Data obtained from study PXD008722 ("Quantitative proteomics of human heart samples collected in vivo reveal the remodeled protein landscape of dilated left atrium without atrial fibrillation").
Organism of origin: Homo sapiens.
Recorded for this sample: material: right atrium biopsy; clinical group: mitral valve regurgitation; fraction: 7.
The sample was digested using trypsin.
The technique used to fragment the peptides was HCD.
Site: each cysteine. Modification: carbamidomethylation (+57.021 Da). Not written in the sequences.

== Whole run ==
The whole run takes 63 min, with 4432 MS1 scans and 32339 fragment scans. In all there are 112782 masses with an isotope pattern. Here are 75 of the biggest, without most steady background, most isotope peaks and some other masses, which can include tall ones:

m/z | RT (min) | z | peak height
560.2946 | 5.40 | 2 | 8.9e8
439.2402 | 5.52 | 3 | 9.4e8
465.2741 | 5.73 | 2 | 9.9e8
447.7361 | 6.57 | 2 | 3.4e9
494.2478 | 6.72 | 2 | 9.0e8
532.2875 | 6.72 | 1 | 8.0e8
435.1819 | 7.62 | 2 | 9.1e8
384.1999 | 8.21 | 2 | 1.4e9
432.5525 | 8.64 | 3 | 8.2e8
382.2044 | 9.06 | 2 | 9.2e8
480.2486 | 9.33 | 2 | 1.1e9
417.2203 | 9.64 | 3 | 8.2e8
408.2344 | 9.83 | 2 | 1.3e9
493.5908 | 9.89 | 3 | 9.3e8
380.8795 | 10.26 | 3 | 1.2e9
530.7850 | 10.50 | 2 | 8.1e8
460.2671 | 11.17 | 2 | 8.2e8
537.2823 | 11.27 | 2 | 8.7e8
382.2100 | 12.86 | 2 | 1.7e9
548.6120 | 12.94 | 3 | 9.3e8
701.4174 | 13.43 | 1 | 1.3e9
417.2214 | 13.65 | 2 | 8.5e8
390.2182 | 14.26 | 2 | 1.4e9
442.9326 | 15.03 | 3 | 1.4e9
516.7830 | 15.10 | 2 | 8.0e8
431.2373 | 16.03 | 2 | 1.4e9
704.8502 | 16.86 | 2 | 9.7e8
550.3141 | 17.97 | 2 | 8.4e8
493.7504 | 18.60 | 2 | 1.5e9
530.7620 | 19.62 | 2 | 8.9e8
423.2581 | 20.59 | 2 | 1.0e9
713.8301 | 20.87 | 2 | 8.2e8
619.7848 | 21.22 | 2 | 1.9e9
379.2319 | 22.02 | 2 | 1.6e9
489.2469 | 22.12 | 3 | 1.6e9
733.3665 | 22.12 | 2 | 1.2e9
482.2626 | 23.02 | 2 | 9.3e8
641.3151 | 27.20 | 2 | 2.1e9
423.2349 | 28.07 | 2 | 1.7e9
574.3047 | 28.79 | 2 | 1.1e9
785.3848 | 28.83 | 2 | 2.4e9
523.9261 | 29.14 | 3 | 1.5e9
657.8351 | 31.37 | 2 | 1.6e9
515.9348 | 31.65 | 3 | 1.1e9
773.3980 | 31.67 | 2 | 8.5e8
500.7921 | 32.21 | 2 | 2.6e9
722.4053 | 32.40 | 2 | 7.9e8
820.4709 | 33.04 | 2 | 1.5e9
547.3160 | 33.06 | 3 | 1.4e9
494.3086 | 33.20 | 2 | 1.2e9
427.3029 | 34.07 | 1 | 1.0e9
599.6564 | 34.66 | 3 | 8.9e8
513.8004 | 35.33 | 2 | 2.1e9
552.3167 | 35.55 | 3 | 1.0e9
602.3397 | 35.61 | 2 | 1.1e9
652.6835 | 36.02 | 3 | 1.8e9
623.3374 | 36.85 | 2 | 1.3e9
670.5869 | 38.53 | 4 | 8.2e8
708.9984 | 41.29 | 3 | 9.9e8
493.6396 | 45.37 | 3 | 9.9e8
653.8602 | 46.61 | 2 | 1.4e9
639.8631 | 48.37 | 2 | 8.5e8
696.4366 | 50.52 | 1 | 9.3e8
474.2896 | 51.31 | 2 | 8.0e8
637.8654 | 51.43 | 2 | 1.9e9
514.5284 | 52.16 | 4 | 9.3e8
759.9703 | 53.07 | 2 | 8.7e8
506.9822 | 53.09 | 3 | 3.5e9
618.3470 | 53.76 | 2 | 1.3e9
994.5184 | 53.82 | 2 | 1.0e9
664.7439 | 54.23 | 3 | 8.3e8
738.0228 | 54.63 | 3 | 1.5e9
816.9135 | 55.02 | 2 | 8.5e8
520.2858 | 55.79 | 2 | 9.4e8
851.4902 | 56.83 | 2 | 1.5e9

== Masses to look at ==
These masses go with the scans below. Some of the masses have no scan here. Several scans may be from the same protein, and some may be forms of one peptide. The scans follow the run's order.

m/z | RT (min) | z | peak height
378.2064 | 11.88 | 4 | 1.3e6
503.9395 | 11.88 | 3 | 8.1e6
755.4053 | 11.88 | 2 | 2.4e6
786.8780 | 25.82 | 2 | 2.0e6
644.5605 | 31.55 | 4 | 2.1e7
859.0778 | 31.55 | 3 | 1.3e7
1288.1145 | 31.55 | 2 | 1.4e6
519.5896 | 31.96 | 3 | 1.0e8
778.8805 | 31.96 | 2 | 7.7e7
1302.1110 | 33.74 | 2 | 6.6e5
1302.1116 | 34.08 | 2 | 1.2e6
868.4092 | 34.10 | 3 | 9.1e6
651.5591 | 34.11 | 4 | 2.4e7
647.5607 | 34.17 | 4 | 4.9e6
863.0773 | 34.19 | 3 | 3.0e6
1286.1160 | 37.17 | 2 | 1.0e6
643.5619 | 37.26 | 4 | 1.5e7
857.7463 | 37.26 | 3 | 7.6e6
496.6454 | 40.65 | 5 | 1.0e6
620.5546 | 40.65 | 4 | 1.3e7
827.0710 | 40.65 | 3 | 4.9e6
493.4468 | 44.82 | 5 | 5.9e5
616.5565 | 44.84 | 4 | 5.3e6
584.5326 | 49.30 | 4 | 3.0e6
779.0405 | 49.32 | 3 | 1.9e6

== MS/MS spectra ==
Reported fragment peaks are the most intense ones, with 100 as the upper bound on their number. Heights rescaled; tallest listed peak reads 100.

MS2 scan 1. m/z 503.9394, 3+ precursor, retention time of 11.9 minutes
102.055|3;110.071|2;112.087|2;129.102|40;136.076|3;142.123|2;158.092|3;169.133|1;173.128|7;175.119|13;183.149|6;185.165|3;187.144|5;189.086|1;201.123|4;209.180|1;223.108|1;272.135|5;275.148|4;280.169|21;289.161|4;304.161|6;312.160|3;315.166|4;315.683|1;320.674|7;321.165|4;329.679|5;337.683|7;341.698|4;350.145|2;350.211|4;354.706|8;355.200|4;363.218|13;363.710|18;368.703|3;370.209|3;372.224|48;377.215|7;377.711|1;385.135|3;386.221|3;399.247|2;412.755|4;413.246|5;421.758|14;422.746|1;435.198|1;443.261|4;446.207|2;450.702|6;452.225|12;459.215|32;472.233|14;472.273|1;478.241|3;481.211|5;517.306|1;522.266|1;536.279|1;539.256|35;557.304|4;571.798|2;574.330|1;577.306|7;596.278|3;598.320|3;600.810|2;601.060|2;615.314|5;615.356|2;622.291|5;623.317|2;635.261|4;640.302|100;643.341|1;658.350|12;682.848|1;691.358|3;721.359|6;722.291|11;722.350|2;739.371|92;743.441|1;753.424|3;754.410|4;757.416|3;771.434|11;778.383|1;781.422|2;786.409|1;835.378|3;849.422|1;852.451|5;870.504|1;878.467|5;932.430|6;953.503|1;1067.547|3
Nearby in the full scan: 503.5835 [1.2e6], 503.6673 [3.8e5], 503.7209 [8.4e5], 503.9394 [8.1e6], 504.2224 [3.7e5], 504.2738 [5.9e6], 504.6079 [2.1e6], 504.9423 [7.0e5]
Assigned peaks: imm. E at 102.055, imm. R-NH3 at 112.087, imm. Y at 136.076, y1-NH3 at 158.092, int. VT-CO at 173.128, y1 at 175.119, int. TS at 189.086, int. VT at 201.123, y2-NH3 at 272.135, y2 at 289.161, b3 at 315.166, b6-H2O^2 at 320.674, b6-NH3^2 at 321.165, b6^2 at 329.679, b7-H2O^2 at 377.215, b7-NH3^2 at 377.711, b7^2 at 386.221, y3-NH3 at 435.198, b4 at 443.261, y3 at 452.225, y4 at 539.256, b5 at 557.304, y10^2 at 598.320, y5-H2O at 622.291, y5 at 640.302, b6 at 658.350, y12-NH3^2 at 682.848, y12^2 at 691.358, y6-H2O at 721.359, y6-NH3 at 722.350, y6 at 739.371, a7 at 743.441, b7-H2O at 753.424, b7-NH3 at 754.410, b7 at 771.434, y7 at 852.451, b8 at 870.504, y8 at 953.503, y9 at 1067.547
Potential peptides:
* KGEKNTIVTSYNR (prob. 99%)
From: Aconitate hydratase, mitochondrial (ACO2, Q99798)

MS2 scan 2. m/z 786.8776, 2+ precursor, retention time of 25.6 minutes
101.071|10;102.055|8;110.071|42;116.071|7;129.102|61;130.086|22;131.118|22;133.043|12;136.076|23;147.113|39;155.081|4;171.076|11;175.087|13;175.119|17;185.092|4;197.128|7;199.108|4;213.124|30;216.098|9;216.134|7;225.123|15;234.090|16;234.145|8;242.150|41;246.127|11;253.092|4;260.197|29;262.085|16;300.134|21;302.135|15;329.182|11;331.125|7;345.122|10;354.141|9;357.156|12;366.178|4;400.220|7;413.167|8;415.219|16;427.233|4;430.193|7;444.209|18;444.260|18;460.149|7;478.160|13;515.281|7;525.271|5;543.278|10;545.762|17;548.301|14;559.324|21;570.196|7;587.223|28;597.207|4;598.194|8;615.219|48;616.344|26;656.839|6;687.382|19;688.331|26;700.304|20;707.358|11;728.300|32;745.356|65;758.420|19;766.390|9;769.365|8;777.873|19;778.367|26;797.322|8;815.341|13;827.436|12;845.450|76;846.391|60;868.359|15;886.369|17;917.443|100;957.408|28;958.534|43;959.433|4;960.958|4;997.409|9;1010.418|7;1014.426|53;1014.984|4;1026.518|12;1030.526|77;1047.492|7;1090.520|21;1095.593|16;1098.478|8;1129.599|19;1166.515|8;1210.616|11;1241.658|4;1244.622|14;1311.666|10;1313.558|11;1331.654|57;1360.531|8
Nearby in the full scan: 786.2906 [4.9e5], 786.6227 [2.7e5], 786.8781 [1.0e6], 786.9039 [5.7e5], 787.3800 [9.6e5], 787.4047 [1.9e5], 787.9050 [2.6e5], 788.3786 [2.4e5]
Assigned peaks: imm. H at 110.071, y1-H2O at 129.102, y1-NH3 at 130.086, a1 at 133.043, y1 at 147.113, a2 at 234.090, y2 at 260.197, b2 at 262.085, b3-H2O at 345.122, int. TDH at 354.141, int. GPW[Oxidation] at 357.156, int. DHI at 366.178, y3-H2O at 444.260, b4-H2O at 460.149, b4 at 478.160, y10^2 at 548.301, y4 at 559.324, a5 at 587.223, b5-H2O at 597.207, b5 at 615.219, y5 at 616.344, y6 at 687.382, a6 at 700.304, b6 at 728.300, y7 at 758.420, prec-H2O^2 at 777.873, prec-NH3^2 at 778.367, b7-H2O at 797.322, b7 at 815.341, y8-H2O at 827.436, y8 at 845.450, b8-H2O at 868.359, b8 at 886.369, b9 at 957.408, y9 at 958.534, b10 at 1014.426, y10 at 1095.593, y11 at 1210.616, y12 at 1311.666, b12 at 1313.558
Potential peptides:
* CTTDHISAAGPW[Oxidation]LK (prob. 70%)
From: Aconitate hydratase, mitochondrial (ACO2, Q99798), if the peptide is right

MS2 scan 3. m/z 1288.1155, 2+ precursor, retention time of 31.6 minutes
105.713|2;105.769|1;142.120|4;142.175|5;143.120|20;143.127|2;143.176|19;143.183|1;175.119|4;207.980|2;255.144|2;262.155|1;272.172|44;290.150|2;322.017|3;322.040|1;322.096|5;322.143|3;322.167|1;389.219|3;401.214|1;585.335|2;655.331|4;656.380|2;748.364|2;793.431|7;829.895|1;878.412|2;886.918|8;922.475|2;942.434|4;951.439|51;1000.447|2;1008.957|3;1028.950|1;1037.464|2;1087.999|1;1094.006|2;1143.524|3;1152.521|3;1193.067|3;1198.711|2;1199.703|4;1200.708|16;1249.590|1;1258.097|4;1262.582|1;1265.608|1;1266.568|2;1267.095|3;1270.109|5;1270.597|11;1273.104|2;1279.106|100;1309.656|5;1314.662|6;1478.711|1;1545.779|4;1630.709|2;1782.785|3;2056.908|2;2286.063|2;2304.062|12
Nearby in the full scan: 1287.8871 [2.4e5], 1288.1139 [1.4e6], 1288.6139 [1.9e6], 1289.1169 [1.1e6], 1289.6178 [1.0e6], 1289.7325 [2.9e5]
Assigned peaks: y1 at 175.119, y2-NH3 at 255.144, a2 at 262.155, y2 at 272.172, b2 at 290.150, b3 at 389.219, y3 at 401.214, y5 at 585.335, y12^2 at 655.331, y6 at 656.380, y14^2 at 748.364, y7 at 793.431, y15^2 at 829.895, y16-NH3^2 at 878.412, y16^2 at 886.918, y8 at 922.475, y17-H2O^2 at 942.434, y17^2 at 951.439, y18-NH3^2 at 1000.447, y18^2 at 1008.957, y19-NH3^2 at 1028.950, y19^2 at 1037.464, b20^2 at 1087.999, y20^2 at 1094.006, b21^2 at 1152.521, y22^2 at 1193.067, b11 at 1266.568, prec-H2O^2 at 1279.106, y12 at 1309.656, y14-NH3 at 1478.711, b16 at 1782.785, y19-NH3 at 2056.908, y21 at 2286.063, b21 at 2304.062
Potential peptides:
* W[Trp->Kynurenin]VVIGDENYGEGSSREHAALEPR (prob. 90%)
From: Aconitate hydratase, mitochondrial (ACO2, Q99798)

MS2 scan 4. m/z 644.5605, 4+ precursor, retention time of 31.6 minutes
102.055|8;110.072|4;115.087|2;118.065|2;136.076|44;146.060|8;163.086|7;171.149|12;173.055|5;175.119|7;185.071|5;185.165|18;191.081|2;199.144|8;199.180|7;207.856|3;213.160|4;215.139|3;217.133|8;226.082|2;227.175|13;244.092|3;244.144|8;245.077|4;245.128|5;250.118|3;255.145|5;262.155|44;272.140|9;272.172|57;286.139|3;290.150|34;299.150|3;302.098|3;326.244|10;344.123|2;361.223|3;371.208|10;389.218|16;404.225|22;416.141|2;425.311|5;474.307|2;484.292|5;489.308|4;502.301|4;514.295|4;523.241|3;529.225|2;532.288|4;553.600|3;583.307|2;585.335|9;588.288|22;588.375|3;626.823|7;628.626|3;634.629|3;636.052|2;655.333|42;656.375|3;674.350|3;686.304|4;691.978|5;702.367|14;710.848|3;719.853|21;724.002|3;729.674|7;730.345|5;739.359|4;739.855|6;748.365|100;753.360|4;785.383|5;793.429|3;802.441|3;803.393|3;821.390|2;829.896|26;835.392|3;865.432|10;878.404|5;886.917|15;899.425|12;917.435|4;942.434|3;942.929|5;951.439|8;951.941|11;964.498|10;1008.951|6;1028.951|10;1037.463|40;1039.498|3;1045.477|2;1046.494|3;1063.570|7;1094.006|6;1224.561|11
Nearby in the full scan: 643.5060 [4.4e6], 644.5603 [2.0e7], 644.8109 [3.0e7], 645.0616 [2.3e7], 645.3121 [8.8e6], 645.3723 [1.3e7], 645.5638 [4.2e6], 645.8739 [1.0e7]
Same neutral mass as scan 3, at another charge and at about the same time. Shared peaks include scan 3's y12^2, y14^2, y15^2, y16^2, y17^2, y18^2, y19^2 and y20^2.
Assigned peaks: imm. E at 102.055, imm. H at 110.072, imm. Y at 136.076, a1 at 163.086, int. VV-CO at 171.149, int. GD at 173.055, y1 at 175.119, int. VI-CO at 185.165, int. VV at 199.144, int. VI at 213.160, int. EN-H2O at 226.082, int. EN at 244.092, int. DE at 245.077, y2-NH3 at 255.145, a2 at 262.155, b2-H2O at 272.140, y2 at 272.172, int. IGD at 286.139, b2 at 290.150, int. GDE at 302.098, a3 at 361.223, b3-H2O at 371.208, b3 at 389.218, int. GDEN at 416.141, a4 at 474.307, b4-H2O at 484.292, b4 at 502.301, y4 at 514.295, y15^3 at 553.600, y10^2 at 583.307, y5 at 585.335, y11^2 at 626.823, y17^3 at 634.629, y12^2 at 655.333, y6 at 656.375, b6 at 674.350, y19^3 at 691.978, y13-H2O^2 at 710.848, y13^2 at 719.853, y20^3 at 729.674, y14-H2O^2 at 739.359, y14-NH3^2 at 739.855, y14^2 at 748.365, b7-H2O at 785.383, y7 at 793.429, b7 at 803.393, y15-NH3^2 at 821.390, y15^2 at 829.896, y16-NH3^2 at 878.404, y16^2 at 886.917, b8-H2O at 899.425, b8 at 917.435, y17-H2O^2 at 942.434, y17-NH3^2 at 942.929, y17^2 at 951.439, y17^2 isotope at 951.941, y18^2 at 1008.951, y19-NH3^2 at 1028.951, y19^2 at 1037.463, y20^2 at 1094.006
Potential peptides:
* W[Trp->Kynurenin]VVIGDENYGEGSSREHAALEPR (prob. 90%)
From: Aconitate hydratase, mitochondrial (ACO2, Q99798)

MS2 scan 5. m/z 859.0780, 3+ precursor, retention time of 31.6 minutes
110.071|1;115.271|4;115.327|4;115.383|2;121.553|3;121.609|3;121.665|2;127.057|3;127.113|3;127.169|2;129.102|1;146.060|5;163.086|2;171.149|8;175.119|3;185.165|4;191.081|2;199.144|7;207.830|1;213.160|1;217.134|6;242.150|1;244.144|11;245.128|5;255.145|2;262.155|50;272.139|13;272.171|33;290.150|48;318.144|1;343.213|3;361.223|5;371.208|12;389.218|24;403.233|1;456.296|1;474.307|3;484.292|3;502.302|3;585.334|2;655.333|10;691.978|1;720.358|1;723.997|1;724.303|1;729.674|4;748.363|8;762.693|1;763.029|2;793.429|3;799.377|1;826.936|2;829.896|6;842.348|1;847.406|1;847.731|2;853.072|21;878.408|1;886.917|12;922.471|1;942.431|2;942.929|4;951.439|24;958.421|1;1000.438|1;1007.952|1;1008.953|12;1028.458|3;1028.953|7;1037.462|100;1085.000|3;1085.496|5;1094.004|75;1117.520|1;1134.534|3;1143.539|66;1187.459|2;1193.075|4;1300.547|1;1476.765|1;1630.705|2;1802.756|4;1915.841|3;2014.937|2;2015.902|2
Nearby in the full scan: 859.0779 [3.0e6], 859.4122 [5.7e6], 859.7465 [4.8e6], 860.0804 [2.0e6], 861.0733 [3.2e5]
The same neutral mass as scan 4, at another charge and at about the same time. Recurring here: scan 4's y14^2, y15^2, y16^2, y17^2, y18^2, y19^2, y20^2 and y20^3.
Assigned peaks: imm. H at 110.071, a1 at 163.086, int. VV-CO at 171.149, y1 at 175.119, int. VI-CO at 185.165, int. VV at 199.144, int. VI at 213.160, y2-NH3 at 255.145, a2 at 262.155, b2-H2O at 272.139, y2 at 272.171, b2 at 290.150, a3 at 361.223, b3-H2O at 371.208, b3 at 389.218, a4 at 474.307, b4-H2O at 484.292, b4 at 502.302, y5 at 585.334, y12^2 at 655.333, y20^3 at 729.674, y14^2 at 748.363, y21^3 at 762.693, y21^3 isotope at 763.029, y7 at 793.429, y15^2 at 829.896, prec-H2O^3 at 853.072, y16-NH3^2 at 878.408, y16^2 at 886.917, y8 at 922.471, y17-H2O^2 at 942.431, y17-NH3^2 at 942.929, y17^2 at 951.439, y18-NH3^2 at 1000.438, y18^2 at 1008.953, y19-H2O^2 at 1028.458, y19-NH3^2 at 1028.953, y19^2 at 1037.462, y20-H2O^2 at 1085.000, y20-NH3^2 at 1085.496, y20^2 at 1094.004, y21-H2O^2 at 1134.534, y21^2 at 1143.539, y22^2 at 1193.075
Potential peptides:
* W[Trp->Kynurenin]VVIGDENYGEGSSREHAALEPR (prob. 90%)
From: Aconitate hydratase, mitochondrial (ACO2, Q99798)

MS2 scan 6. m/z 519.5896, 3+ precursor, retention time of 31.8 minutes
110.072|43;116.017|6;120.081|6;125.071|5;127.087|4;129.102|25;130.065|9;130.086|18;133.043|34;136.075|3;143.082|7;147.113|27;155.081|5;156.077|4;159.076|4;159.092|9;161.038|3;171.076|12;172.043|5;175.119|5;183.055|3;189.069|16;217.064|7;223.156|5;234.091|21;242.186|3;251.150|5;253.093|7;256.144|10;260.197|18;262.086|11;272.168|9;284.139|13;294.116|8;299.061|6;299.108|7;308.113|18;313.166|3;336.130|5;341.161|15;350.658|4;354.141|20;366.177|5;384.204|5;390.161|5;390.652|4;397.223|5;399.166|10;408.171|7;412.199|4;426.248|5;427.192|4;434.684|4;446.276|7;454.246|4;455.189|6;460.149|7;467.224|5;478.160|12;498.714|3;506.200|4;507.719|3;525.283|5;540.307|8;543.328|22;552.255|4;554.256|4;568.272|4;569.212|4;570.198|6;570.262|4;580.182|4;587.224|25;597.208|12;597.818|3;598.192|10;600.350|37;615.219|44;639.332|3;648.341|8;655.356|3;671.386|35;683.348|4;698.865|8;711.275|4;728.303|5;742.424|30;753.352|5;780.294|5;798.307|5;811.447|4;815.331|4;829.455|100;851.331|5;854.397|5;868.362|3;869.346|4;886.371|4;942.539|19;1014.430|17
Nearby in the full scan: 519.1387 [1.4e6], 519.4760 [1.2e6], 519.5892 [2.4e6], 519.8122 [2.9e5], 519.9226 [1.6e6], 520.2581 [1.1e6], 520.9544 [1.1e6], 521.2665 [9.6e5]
Assigned peaks: imm. H at 110.072, int. GP-CO at 127.087, y1-H2O at 129.102, y1-NH3 at 130.086, a1 at 133.043, int. AA at 143.082, y1 at 147.113, int. GP at 155.081, int. SA at 159.076, imm. W at 159.092, int. HI-CO at 223.156, a2 at 234.091, y2-H2O at 242.186, int. HI at 251.150, int. DH at 253.093, int. PW-CO at 256.144, y2 at 260.197, b2 at 262.086, y4^2 at 272.168, int. PW at 284.139, b5-H2O^2 at 299.108, b5^2 at 308.113, int. TDH-H2O at 336.130, int. GPW at 341.161, int. TDH at 354.141, int. DHI at 366.177, int. PWL at 397.223, b7-H2O^2 at 399.166, b7^2 at 408.171, int. AGPW at 412.199, b8-H2O^2 at 434.684, y3 at 446.276, int. GPWL at 454.246, int. TTDH at 455.189, b4-H2O at 460.149, int. TDHI at 467.224, b4 at 478.160, b10-H2O^2 at 498.714, b10^2 at 507.719, y10^2 at 540.307, y4 at 543.328, a5 at 587.224, b5-H2O at 597.208, y11^2 at 597.818, y5 at 600.350, b5 at 615.219, y12-H2O^2 at 639.332, y12^2 at 648.341, y6 at 671.386, y13^2 at 698.865, b6 at 728.303, y7 at 742.424, y8-H2O at 811.447, b7 at 815.331, y8 at 829.455, b8-H2O at 868.362, b8 at 886.371, y9 at 942.539, b10 at 1014.430
Potential peptides:
* CTTDHISAAGPWLK (prob. 99%)
From: Aconitate hydratase, mitochondrial (ACO2, Q99798)

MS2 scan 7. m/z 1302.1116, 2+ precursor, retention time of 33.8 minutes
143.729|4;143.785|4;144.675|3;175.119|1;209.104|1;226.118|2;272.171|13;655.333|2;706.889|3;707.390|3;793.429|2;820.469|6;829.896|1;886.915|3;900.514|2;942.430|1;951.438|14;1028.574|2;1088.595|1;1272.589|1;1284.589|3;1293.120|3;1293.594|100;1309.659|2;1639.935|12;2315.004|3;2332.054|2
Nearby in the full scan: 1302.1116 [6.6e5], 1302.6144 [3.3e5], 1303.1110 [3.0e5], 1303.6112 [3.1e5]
Assigned peaks: y1 at 175.119, int. HA at 209.104, y2 at 272.171, y12^2 at 655.333, y7 at 793.429, y15^2 at 829.896, y16^2 at 886.915, y17-H2O^2 at 942.430, y17^2 at 951.438, prec-NH3^2 at 1293.594, y12 at 1309.659, b21-NH3 at 2315.004, b21 at 2332.054
Potential peptides:
* W[Dioxidation]VVIGDENYGEGSSREHAALEPR (prob. 35%)
From: Aconitate hydratase, mitochondrial (ACO2, Q99798), if the peptide is right

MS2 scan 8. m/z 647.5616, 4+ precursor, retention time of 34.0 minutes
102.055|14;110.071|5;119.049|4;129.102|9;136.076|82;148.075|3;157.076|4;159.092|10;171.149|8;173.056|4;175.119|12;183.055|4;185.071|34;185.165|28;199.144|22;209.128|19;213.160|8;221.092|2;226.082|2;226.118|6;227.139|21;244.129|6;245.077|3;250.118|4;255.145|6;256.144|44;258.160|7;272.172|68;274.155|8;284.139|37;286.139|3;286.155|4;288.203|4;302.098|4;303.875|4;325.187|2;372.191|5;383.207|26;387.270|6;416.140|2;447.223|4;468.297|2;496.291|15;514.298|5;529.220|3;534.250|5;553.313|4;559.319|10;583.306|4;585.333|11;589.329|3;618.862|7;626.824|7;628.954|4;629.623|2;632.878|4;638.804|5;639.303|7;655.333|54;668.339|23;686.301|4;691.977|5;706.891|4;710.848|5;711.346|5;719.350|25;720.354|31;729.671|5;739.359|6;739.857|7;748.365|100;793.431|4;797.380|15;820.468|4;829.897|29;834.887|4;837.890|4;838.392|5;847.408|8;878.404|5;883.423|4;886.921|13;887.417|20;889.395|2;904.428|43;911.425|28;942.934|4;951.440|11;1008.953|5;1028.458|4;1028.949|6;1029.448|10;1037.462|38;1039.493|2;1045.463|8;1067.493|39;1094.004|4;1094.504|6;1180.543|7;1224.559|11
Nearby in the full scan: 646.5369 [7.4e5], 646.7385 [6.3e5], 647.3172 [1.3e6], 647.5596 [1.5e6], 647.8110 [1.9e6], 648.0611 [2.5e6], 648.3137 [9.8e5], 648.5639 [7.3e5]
Assigned peaks: no assignments
Potential peptides: unassigned

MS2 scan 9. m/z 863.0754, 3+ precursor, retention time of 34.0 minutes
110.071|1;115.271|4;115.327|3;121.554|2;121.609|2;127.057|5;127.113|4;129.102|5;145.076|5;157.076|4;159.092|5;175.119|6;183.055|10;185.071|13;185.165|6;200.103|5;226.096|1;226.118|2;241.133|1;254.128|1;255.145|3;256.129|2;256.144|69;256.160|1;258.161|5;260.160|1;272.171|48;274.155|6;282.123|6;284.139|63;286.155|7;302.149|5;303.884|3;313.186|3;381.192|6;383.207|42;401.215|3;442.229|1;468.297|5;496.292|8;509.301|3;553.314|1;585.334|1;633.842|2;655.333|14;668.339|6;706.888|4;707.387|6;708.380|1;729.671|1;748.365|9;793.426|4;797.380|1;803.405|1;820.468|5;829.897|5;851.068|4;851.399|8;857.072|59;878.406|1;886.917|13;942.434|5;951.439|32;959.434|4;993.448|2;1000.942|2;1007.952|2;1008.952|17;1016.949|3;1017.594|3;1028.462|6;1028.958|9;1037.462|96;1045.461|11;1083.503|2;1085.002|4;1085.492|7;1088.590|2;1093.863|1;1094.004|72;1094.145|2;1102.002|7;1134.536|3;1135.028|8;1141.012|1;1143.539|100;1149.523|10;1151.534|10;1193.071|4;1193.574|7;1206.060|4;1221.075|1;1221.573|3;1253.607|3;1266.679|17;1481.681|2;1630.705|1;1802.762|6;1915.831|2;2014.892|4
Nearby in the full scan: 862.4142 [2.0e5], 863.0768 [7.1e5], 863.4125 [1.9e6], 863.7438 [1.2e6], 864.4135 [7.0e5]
Compared with scan 3, the neutral mass is about 11.99 Da heavier. Shared peaks include that scan's y7, y12^2, y14^2, y15^2, y16^2, y17^2, y18^2 and y22^2. Moved by the same mass, divided by the ion's charge: scan 3's b3 to 401.215, b20^2 to 1094.004.
Assigned peaks: imm. H at 110.071, imm. W at 159.092, y1 at 175.119, y2-NH3 at 255.145, y2 at 272.171, a2 at 274.155, b2-H2O at 284.139, b2 at 302.149, b3-H2O at 383.207, b3 at 401.215, b4-H2O at 496.292, b5-H2O at 553.314, y5 at 585.334, y12^2 at 655.333, b6-H2O at 668.339, y20^3 at 729.671, y14^2 at 748.365, y7 at 793.426, b7-H2O at 797.380, y15^2 at 829.897, prec-H2O^3 at 857.072, y16-NH3^2 at 878.406, y16^2 at 886.917, y17-H2O^2 at 942.434, y17^2 at 951.439, y18^2 at 1008.952, b19-H2O^2 at 1028.462, b19-NH3^2 at 1028.958, b19^2 at 1037.462, b20-H2O^2 at 1085.002, b20-NH3^2 at 1085.492, b20^2 at 1094.004, y21-H2O^2 at 1134.536, y21-NH3^2 at 1135.028, y21^2 at 1143.539, b10 at 1149.523, y22^2 at 1193.071, y22^2 isotope at 1193.574
Potential peptides:
* W[Oxidation]VVIGDENYGEGSSREHAALEPR (prob. 75%)
From: Aconitate hydratase, mitochondrial (ACO2, Q99798), if the peptide is right

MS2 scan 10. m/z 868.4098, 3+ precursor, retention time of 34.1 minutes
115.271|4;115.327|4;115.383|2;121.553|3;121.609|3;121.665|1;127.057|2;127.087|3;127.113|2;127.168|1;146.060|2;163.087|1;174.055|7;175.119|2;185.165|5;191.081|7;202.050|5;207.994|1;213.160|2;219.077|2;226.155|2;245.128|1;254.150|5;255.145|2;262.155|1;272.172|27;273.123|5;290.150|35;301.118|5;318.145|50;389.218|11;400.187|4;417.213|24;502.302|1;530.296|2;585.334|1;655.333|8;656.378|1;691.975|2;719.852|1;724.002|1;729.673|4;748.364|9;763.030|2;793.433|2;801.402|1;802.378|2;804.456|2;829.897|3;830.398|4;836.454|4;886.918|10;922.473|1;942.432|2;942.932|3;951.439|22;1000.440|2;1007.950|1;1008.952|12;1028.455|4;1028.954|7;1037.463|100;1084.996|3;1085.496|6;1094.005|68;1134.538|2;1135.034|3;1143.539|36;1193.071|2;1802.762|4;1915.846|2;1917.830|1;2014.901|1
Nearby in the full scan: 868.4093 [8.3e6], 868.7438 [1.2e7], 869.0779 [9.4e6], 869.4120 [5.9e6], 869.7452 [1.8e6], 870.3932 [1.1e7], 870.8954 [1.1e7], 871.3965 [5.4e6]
Against scan 3, this peptide measures about 27.99 Da heavier. The peaks in common include scan 3's y14^2, y15^2, y16^2, y17^2, y18^2, y19^2, y20^2 and y22^2. Shifted by that mass: scan 3's b2 to 318.145, b3 to 417.213.
Assigned peaks: y1 at 175.119, int. VI-CO at 185.165, a1 at 191.081, int. VI at 213.160, y2-NH3 at 255.145, y2 at 272.172, a2 at 290.150, b2 at 318.145, a3 at 389.218, b3 at 417.213, a4 at 502.302, b4 at 530.296, y5 at 585.334, y12^2 at 655.333, y6 at 656.378, y13^2 at 719.852, y20^3 at 729.673, y14^2 at 748.364, y7 at 793.433, y15^2 at 829.897, y15^2 isotope at 830.398, y16^2 at 886.918, y8 at 922.473, y17-H2O^2 at 942.432, y17-NH3^2 at 942.932, y17^2 at 951.439, y18-NH3^2 at 1000.440, y18^2 at 1008.952, y19-H2O^2 at 1028.455, y19-NH3^2 at 1028.954, y19^2 at 1037.463, y20-H2O^2 at 1084.996, y20-NH3^2 at 1085.496, y20^2 at 1094.005, y21-H2O^2 at 1134.538, y21-NH3^2 at 1135.034, y21^2 at 1143.539, y22^2 at 1193.071
Potential peptides:
* W[Dioxidation]VVIGDENYGEGSSREHAALEPR (prob. 90%)
From: Aconitate hydratase, mitochondrial (ACO2, Q99798)

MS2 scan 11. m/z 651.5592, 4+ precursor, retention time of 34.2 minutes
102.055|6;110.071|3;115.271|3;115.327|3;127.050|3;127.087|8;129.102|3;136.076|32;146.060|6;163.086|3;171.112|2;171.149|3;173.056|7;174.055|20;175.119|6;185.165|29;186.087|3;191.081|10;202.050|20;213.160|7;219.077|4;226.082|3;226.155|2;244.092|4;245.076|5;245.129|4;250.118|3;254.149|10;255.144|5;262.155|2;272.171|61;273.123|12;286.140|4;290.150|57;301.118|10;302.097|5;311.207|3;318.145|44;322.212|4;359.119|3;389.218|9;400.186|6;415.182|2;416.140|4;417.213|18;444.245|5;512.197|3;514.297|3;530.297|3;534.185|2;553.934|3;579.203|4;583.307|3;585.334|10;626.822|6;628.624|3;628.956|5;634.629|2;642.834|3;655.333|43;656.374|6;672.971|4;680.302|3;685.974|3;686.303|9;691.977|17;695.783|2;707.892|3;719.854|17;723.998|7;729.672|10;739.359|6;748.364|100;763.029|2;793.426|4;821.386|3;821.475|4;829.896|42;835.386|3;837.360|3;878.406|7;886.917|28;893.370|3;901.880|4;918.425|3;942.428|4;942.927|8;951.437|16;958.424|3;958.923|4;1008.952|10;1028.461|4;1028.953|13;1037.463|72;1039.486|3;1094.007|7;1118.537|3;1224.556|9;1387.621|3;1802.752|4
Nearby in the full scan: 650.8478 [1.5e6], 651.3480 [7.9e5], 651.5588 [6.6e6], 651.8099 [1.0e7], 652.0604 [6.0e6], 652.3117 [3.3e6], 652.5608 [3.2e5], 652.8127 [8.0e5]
Same neutral mass as scan 10, in a different charge state and at about the same time. Shared peaks include scan 10's y14^2, y15^2, y16^2, y17^2, y18^2, y19^2, y20^2 and y20^3.
Assigned peaks: imm. E at 102.055, imm. H at 110.071, imm. Y at 136.076, int. IG at 171.112, int. GD at 173.056, y1 at 175.119, int. VI-CO at 185.165, a1 at 191.081, int. VI at 213.160, int. EN-H2O at 226.082, int. EN at 244.092, int. DE at 245.076, y2-NH3 at 255.144, y2 at 272.171, int. IGD at 286.140, a2 at 290.150, int. GDE at 302.097, b2 at 318.145, int. DEN at 359.119, a3 at 389.218, int. IGDE at 415.182, int. GDEN at 416.140, b3 at 417.213, y4 at 514.297, b4 at 530.297, y10^2 at 583.307, y5 at 585.334, y11^2 at 626.822, y17^3 at 634.629, y12^2 at 655.333, y6 at 656.374, y18^3 at 672.971, y19^3 at 691.977, y13^2 at 719.854, y20^3 at 729.672, y14-H2O^2 at 739.359, y14^2 at 748.364, y7 at 793.426, y15-NH3^2 at 821.386, y15^2 at 829.896, y16-NH3^2 at 878.406, y16^2 at 886.917, y17-H2O^2 at 942.428, y17-NH3^2 at 942.927, y17^2 at 951.437, y18^2 at 1008.952, y19-H2O^2 at 1028.461, y19-NH3^2 at 1028.953, y19^2 at 1037.463, y20^2 at 1094.007
Potential peptides:
* W[Dioxidation]VVIGDENYGEGSSREHAALEPR (prob. 90%)
From: Aconitate hydratase, mitochondrial (ACO2, Q99798)

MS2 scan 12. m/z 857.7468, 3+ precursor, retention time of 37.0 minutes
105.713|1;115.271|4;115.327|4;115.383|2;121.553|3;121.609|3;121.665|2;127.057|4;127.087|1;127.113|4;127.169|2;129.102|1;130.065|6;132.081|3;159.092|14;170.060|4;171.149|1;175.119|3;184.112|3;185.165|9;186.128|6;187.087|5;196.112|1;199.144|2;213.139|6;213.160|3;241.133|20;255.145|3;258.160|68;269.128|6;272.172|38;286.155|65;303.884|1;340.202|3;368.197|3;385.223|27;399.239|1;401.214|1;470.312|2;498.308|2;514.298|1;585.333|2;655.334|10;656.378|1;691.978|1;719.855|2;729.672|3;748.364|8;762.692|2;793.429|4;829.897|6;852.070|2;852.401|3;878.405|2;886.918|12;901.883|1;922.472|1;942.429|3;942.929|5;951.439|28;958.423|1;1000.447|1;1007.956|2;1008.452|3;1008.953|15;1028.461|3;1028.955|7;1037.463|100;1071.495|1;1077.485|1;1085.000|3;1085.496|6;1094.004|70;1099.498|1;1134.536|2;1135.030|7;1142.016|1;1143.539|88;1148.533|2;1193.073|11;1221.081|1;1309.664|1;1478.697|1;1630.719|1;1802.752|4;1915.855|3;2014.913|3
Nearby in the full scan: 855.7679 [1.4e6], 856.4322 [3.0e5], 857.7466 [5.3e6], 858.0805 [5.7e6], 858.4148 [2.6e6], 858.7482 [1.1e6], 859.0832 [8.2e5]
Compared with scan 5, the neutral mass is about 3.99 Da lighter. Recurring here: scan 5's y17^2, y18^2, y19^2, y20^2, y20^3, y21^2, y21^3 and y22^2. Shifted by that mass: that scan's b2 to 286.155, b3 to 385.223, b4 to 498.308.
Assigned peaks: imm. W at 159.092, int. VV-CO at 171.149, y1 at 175.119, int. VI-CO at 185.165, int. VV at 199.144, int. VI at 213.160, y2-NH3 at 255.145, a2 at 258.160, y2 at 272.172, b2 at 286.155, b3 at 385.223, y3 at 401.214, a4 at 470.312, b4 at 498.308, y4 at 514.298, y5 at 585.333, y12^2 at 655.334, y6 at 656.378, y13^2 at 719.855, y20^3 at 729.672, y14^2 at 748.364, y21^3 at 762.692, y7 at 793.429, y15^2 at 829.897, prec-NH3^3 at 852.070, prec-NH3^3 isotope at 852.401, y16-NH3^2 at 878.405, y16^2 at 886.918, y8 at 922.472, y17-H2O^2 at 942.429, y17-NH3^2 at 942.929, y17^2 at 951.439, b17^2 at 958.423, y18-NH3^2 at 1000.447, y18^2 at 1008.953, y19-H2O^2 at 1028.461, y19-NH3^2 at 1028.955, y19^2 at 1037.463, y20-H2O^2 at 1085.000, y20-NH3^2 at 1085.496, y20^2 at 1094.004, y21-H2O^2 at 1134.536, y21-NH3^2 at 1135.030, b21-NH3^2 at 1142.016, y21^2 at 1143.539, y22^2 at 1193.073, y12 at 1309.664, y14-NH3 at 1478.697, b17 at 1915.855
Potential peptides:
* WVVIGDENYGEGSSREHAALEPR (prob. 99%)
From: Aconitate hydratase, mitochondrial (ACO2, Q99798)

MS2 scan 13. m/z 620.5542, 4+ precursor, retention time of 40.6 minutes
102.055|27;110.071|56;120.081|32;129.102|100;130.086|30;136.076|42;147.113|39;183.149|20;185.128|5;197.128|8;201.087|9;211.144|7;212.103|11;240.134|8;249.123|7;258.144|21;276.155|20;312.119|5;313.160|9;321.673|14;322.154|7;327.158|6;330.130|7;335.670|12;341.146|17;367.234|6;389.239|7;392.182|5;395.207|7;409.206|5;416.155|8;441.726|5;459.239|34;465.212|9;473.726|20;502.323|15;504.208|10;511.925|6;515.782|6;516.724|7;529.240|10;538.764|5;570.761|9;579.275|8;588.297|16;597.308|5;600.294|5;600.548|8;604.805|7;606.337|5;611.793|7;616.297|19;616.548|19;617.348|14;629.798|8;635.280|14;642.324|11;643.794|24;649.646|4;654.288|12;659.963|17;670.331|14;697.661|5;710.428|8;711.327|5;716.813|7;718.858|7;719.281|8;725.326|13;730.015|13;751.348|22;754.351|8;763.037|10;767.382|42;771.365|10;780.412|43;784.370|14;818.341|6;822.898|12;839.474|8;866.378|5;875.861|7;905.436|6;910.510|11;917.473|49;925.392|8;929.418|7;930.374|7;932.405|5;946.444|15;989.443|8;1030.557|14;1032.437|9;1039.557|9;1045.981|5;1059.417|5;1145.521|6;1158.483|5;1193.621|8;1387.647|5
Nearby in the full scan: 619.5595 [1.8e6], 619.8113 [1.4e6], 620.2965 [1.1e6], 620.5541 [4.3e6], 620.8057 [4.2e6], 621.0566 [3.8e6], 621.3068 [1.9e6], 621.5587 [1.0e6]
Assigned peaks: imm. E at 102.055, imm. H at 110.071, imm. F at 120.081, y1-H2O at 129.102, y1-NH3 at 130.086, imm. Y at 136.076, y1 at 147.113, b2-NH3 at 211.144, int. PN at 212.103, y2-H2O at 258.144, y2 at 276.155, b6-NH3^2 at 327.158, b6^2 at 335.670, int. EPN at 341.146, y3 at 389.239, int. YDL at 392.182, b7^2 at 409.206, int. HYD at 416.155, y7^2 at 459.239, b8-NH3^2 at 465.212, b8^2 at 473.726, y4 at 502.323, int. PNEY at 504.208, y12^3 at 511.925, y8^2 at 515.782, int. IHYD at 529.240, b10-NH3^2 at 570.761, b10^2 at 579.275, y9^2 at 597.308, b6-CH4SO at 606.337, prec-NH3^4 at 616.297, prec-NH3^4 isotope at 616.548, y5 at 617.348, b11-NH3^2 at 635.280, b11^2 at 643.794, y15^3 at 649.646, b16^3 at 659.963, b6 at 670.331, b17^3 at 697.661, b12-NH3^2 at 716.813, y11^2 at 718.858, b12^2 at 725.326, y18^3 at 751.348, int. PNEYIH at 754.351, y12^2 at 767.382, y6 at 780.412, y19^3 at 784.370, y13-H2O^2 at 822.898, y14^2 at 905.436, y7 at 917.473, b8-NH3 at 929.418, b8 at 946.444, b16^2 at 989.443, y8 at 1030.557, b17^2 at 1045.981, y9 at 1193.621
Potential peptides:
* KVAM[Oxidation]SHFEPNEYIHYDLLEK (prob. 95%)
From: Aconitate hydratase, mitochondrial (ACO2, Q99798)

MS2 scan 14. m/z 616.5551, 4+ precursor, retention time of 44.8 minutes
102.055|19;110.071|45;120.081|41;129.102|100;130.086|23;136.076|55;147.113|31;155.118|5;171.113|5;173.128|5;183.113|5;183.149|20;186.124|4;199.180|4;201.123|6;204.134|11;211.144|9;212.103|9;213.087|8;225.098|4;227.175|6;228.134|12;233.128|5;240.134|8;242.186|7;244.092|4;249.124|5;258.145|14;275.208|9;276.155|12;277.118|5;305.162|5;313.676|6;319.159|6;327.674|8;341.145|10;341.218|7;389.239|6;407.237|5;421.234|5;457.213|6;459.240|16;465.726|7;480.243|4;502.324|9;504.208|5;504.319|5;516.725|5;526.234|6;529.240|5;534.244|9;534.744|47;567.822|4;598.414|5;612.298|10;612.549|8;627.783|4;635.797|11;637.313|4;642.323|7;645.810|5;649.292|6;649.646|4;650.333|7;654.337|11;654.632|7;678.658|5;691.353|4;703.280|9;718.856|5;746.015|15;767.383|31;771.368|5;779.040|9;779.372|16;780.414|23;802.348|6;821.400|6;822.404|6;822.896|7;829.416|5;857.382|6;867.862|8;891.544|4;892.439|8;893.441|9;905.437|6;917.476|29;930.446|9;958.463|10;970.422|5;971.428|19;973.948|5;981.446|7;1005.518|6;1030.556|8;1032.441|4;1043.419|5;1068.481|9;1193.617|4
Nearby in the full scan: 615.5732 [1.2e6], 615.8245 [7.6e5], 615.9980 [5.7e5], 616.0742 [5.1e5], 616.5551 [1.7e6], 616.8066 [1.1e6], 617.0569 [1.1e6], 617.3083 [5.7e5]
Compared with scan 13, this peptide measures about 16.00 Da lighter. Recurring here: scan 13's y7, y7^2, y8, y9, y11^2, y12^2, y14^2 and y15^3. Shifted by that mass, divided by the ion's charge: that scan's b6 to 654.337, b6^2 to 327.674, b8 to 930.446, b8^2 to 465.726, b11^2 to 635.797.
Assigned peaks: imm. E at 102.055, imm. H at 110.071, imm. F at 120.081, y1-H2O at 129.102, y1-NH3 at 130.086, imm. Y at 136.076, y1 at 147.113, int. VA at 171.113, int. LL-CO at 199.180, b2-NH3 at 211.144, int. PN at 212.103, int. SH at 225.098, int. LL at 227.175, int. NE at 244.092, int. FE-CO at 249.124, y2-H2O at 258.145, y2 at 276.155, int. FE at 277.118, b6-NH3^2 at 319.159, b6^2 at 327.674, int. EPN at 341.145, y3 at 389.239, b8-NH3^2 at 457.213, y7^2 at 459.240, b8^2 at 465.726, y4 at 502.324, int. PNEY at 504.208, int. IHYD at 529.240, prec-NH3^4 at 612.298, prec-NH3^4 isotope at 612.549, b11^2 at 635.797, b6-NH3 at 637.313, y15^3 at 649.646, b6 at 654.337, b16^3 at 654.632, y16^3 at 678.658, y11^2 at 718.856, y18^3 at 746.015, y12^2 at 767.383, y19^3 at 779.040, y19^3 isotope at 779.372, y6 at 780.414, y13-H2O^2 at 822.896, y14^2 at 905.437, y7 at 917.476, b8 at 930.446, b16^2 at 981.446, y8 at 1030.556, y9 at 1193.617
Potential peptides:
* KVAMSHFEPNEYIHYDLLEK (prob. 99%)
From: Aconitate hydratase, mitochondrial (ACO2, Q99798)

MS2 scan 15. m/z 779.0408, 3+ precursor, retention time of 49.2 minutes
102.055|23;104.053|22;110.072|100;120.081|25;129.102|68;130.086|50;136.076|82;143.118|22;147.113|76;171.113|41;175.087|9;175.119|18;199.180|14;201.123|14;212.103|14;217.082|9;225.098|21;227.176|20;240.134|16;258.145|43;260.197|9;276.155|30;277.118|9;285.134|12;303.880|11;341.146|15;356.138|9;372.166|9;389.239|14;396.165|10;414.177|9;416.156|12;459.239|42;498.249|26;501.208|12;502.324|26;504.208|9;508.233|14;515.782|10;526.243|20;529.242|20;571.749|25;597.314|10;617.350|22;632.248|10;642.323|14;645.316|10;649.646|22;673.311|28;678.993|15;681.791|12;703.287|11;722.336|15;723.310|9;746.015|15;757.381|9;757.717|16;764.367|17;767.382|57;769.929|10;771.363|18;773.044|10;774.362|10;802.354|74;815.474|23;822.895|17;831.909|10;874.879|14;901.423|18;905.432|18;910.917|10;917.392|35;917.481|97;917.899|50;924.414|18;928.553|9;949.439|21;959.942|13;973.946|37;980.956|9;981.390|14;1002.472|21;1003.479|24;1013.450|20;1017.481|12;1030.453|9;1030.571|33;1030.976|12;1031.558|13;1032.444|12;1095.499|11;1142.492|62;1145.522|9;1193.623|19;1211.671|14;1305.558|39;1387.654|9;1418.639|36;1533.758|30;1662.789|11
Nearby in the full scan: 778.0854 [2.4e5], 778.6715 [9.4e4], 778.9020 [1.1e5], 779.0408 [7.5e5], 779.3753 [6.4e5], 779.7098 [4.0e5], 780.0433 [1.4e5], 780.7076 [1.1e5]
Relative to scan 14, the neutral mass is about 128.09 Da lighter. The peaks in common include that scan's y2, y3, y4, y7^2, y9, y12^2, y14^2 and y18^3. Moved by the same mass, divided by the ion's charge: that scan's b6 to 526.243 (b5 here), b8 to 802.354 (b7 here), b11^2 to 571.749 (b10^2 here), b16^2 to 917.392 (b15^2 here).
Assigned peaks: imm. E at 102.055, imm. M at 104.053, imm. H at 110.072, imm. F at 120.081, y1-H2O at 129.102, y1-NH3 at 130.086, imm. Y at 136.076, a2 at 143.118, y1 at 147.113, b2 at 171.113, int. LL-CO at 199.180, int. PN at 212.103, int. SH at 225.098, int. LL at 227.176, y2-H2O at 258.145, y2 at 276.155, int. FE at 277.118, int. HF at 285.134, int. EPN at 341.146, int. MSH at 356.138, int. SHF at 372.166, y3 at 389.239, int. HFE-H2O at 396.165, int. HFE at 414.177, int. HYD at 416.156, y7^2 at 459.239, a5 at 498.249, int. SHFE at 501.208, y4 at 502.324, int. PNEY at 504.208, b5-H2O at 508.233, y8^2 at 515.782, b5 at 526.243, int. IHYD at 529.242, b10^2 at 571.749, y9^2 at 597.314, y5 at 617.350, a6 at 645.316, b6 at 673.311, y17^3 at 722.336, y18^3 at 746.015, y12^2 at 767.382, a7 at 774.362, b7 at 802.354, y13-H2O^2 at 822.895, y13^2 at 831.909, y14^2 at 905.432, b15^2 at 917.392, b15^2 isotope at 917.899, b16^2 at 973.946, b9 at 1013.450, y16^2 at 1017.481, b10 at 1142.492, y9 at 1193.623, b11 at 1305.558, b12 at 1418.639, y12 at 1533.758, y13 at 1662.789
Potential peptides:
* VAMSHFEPNEYIHYDLLEK (prob. 99%)
From: Aconitate hydratase, mitochondrial (ACO2, Q99798)

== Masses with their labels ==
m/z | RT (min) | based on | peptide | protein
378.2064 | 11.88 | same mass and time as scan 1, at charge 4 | KGEKNTIVTSYNR | ACO2
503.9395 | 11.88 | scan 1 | KGEKNTIVTSYNR | ACO2
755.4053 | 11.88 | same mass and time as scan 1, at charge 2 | KGEKNTIVTSYNR | ACO2
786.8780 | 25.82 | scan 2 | CTTDHISAAGPW[Oxidation]LK (uncertain) | ACO2, if the peptide is right
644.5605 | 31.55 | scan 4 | W[Trp->Kynurenin]VVIGDENYGEGSSREHAALEPR | ACO2
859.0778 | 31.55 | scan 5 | W[Trp->Kynurenin]VVIGDENYGEGSSREHAALEPR | ACO2
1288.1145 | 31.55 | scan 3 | W[Trp->Kynurenin]VVIGDENYGEGSSREHAALEPR | ACO2
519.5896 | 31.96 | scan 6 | CTTDHISAAGPWLK | ACO2
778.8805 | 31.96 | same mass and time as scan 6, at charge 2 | CTTDHISAAGPWLK | ACO2
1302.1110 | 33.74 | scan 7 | W[Dioxidation]VVIGDENYGEGSSREHAALEPR (only a guess) | ACO2, if the peptide is right
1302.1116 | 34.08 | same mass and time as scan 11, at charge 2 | W[Dioxidation]VVIGDENYGEGSSREHAALEPR | ACO2
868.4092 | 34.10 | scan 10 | W[Dioxidation]VVIGDENYGEGSSREHAALEPR | ACO2
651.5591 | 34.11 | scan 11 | W[Dioxidation]VVIGDENYGEGSSREHAALEPR | ACO2
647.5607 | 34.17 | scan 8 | unlabelled | -
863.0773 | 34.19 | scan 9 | W[Oxidation]VVIGDENYGEGSSREHAALEPR (uncertain) | ACO2, if the peptide is right
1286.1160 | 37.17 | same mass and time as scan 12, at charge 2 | WVVIGDENYGEGSSREHAALEPR | ACO2
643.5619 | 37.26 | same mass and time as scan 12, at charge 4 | WVVIGDENYGEGSSREHAALEPR | ACO2
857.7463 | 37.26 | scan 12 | WVVIGDENYGEGSSREHAALEPR | ACO2
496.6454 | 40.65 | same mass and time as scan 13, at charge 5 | KVAM[Oxidation]SHFEPNEYIHYDLLEK | ACO2
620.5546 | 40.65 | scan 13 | KVAM[Oxidation]SHFEPNEYIHYDLLEK | ACO2
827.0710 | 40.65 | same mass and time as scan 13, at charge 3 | KVAM[Oxidation]SHFEPNEYIHYDLLEK | ACO2
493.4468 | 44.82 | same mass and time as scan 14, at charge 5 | KVAMSHFEPNEYIHYDLLEK | ACO2
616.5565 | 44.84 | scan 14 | KVAMSHFEPNEYIHYDLLEK | ACO2
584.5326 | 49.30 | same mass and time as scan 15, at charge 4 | VAMSHFEPNEYIHYDLLEK | ACO2
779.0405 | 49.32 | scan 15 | VAMSHFEPNEYIHYDLLEK | ACO2

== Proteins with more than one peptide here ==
- Scans 1, 3, 4, 5, 6, 10, 11, 12, 13, 14 and 15: 5 peptides of Aconitate hydratase, mitochondrial (ACO2, Q99798). These scans cover residues 31-50, 462-474, 592-605 and 657-679 of its 780 residues. Scans 2, 7 and 9 may belong here too.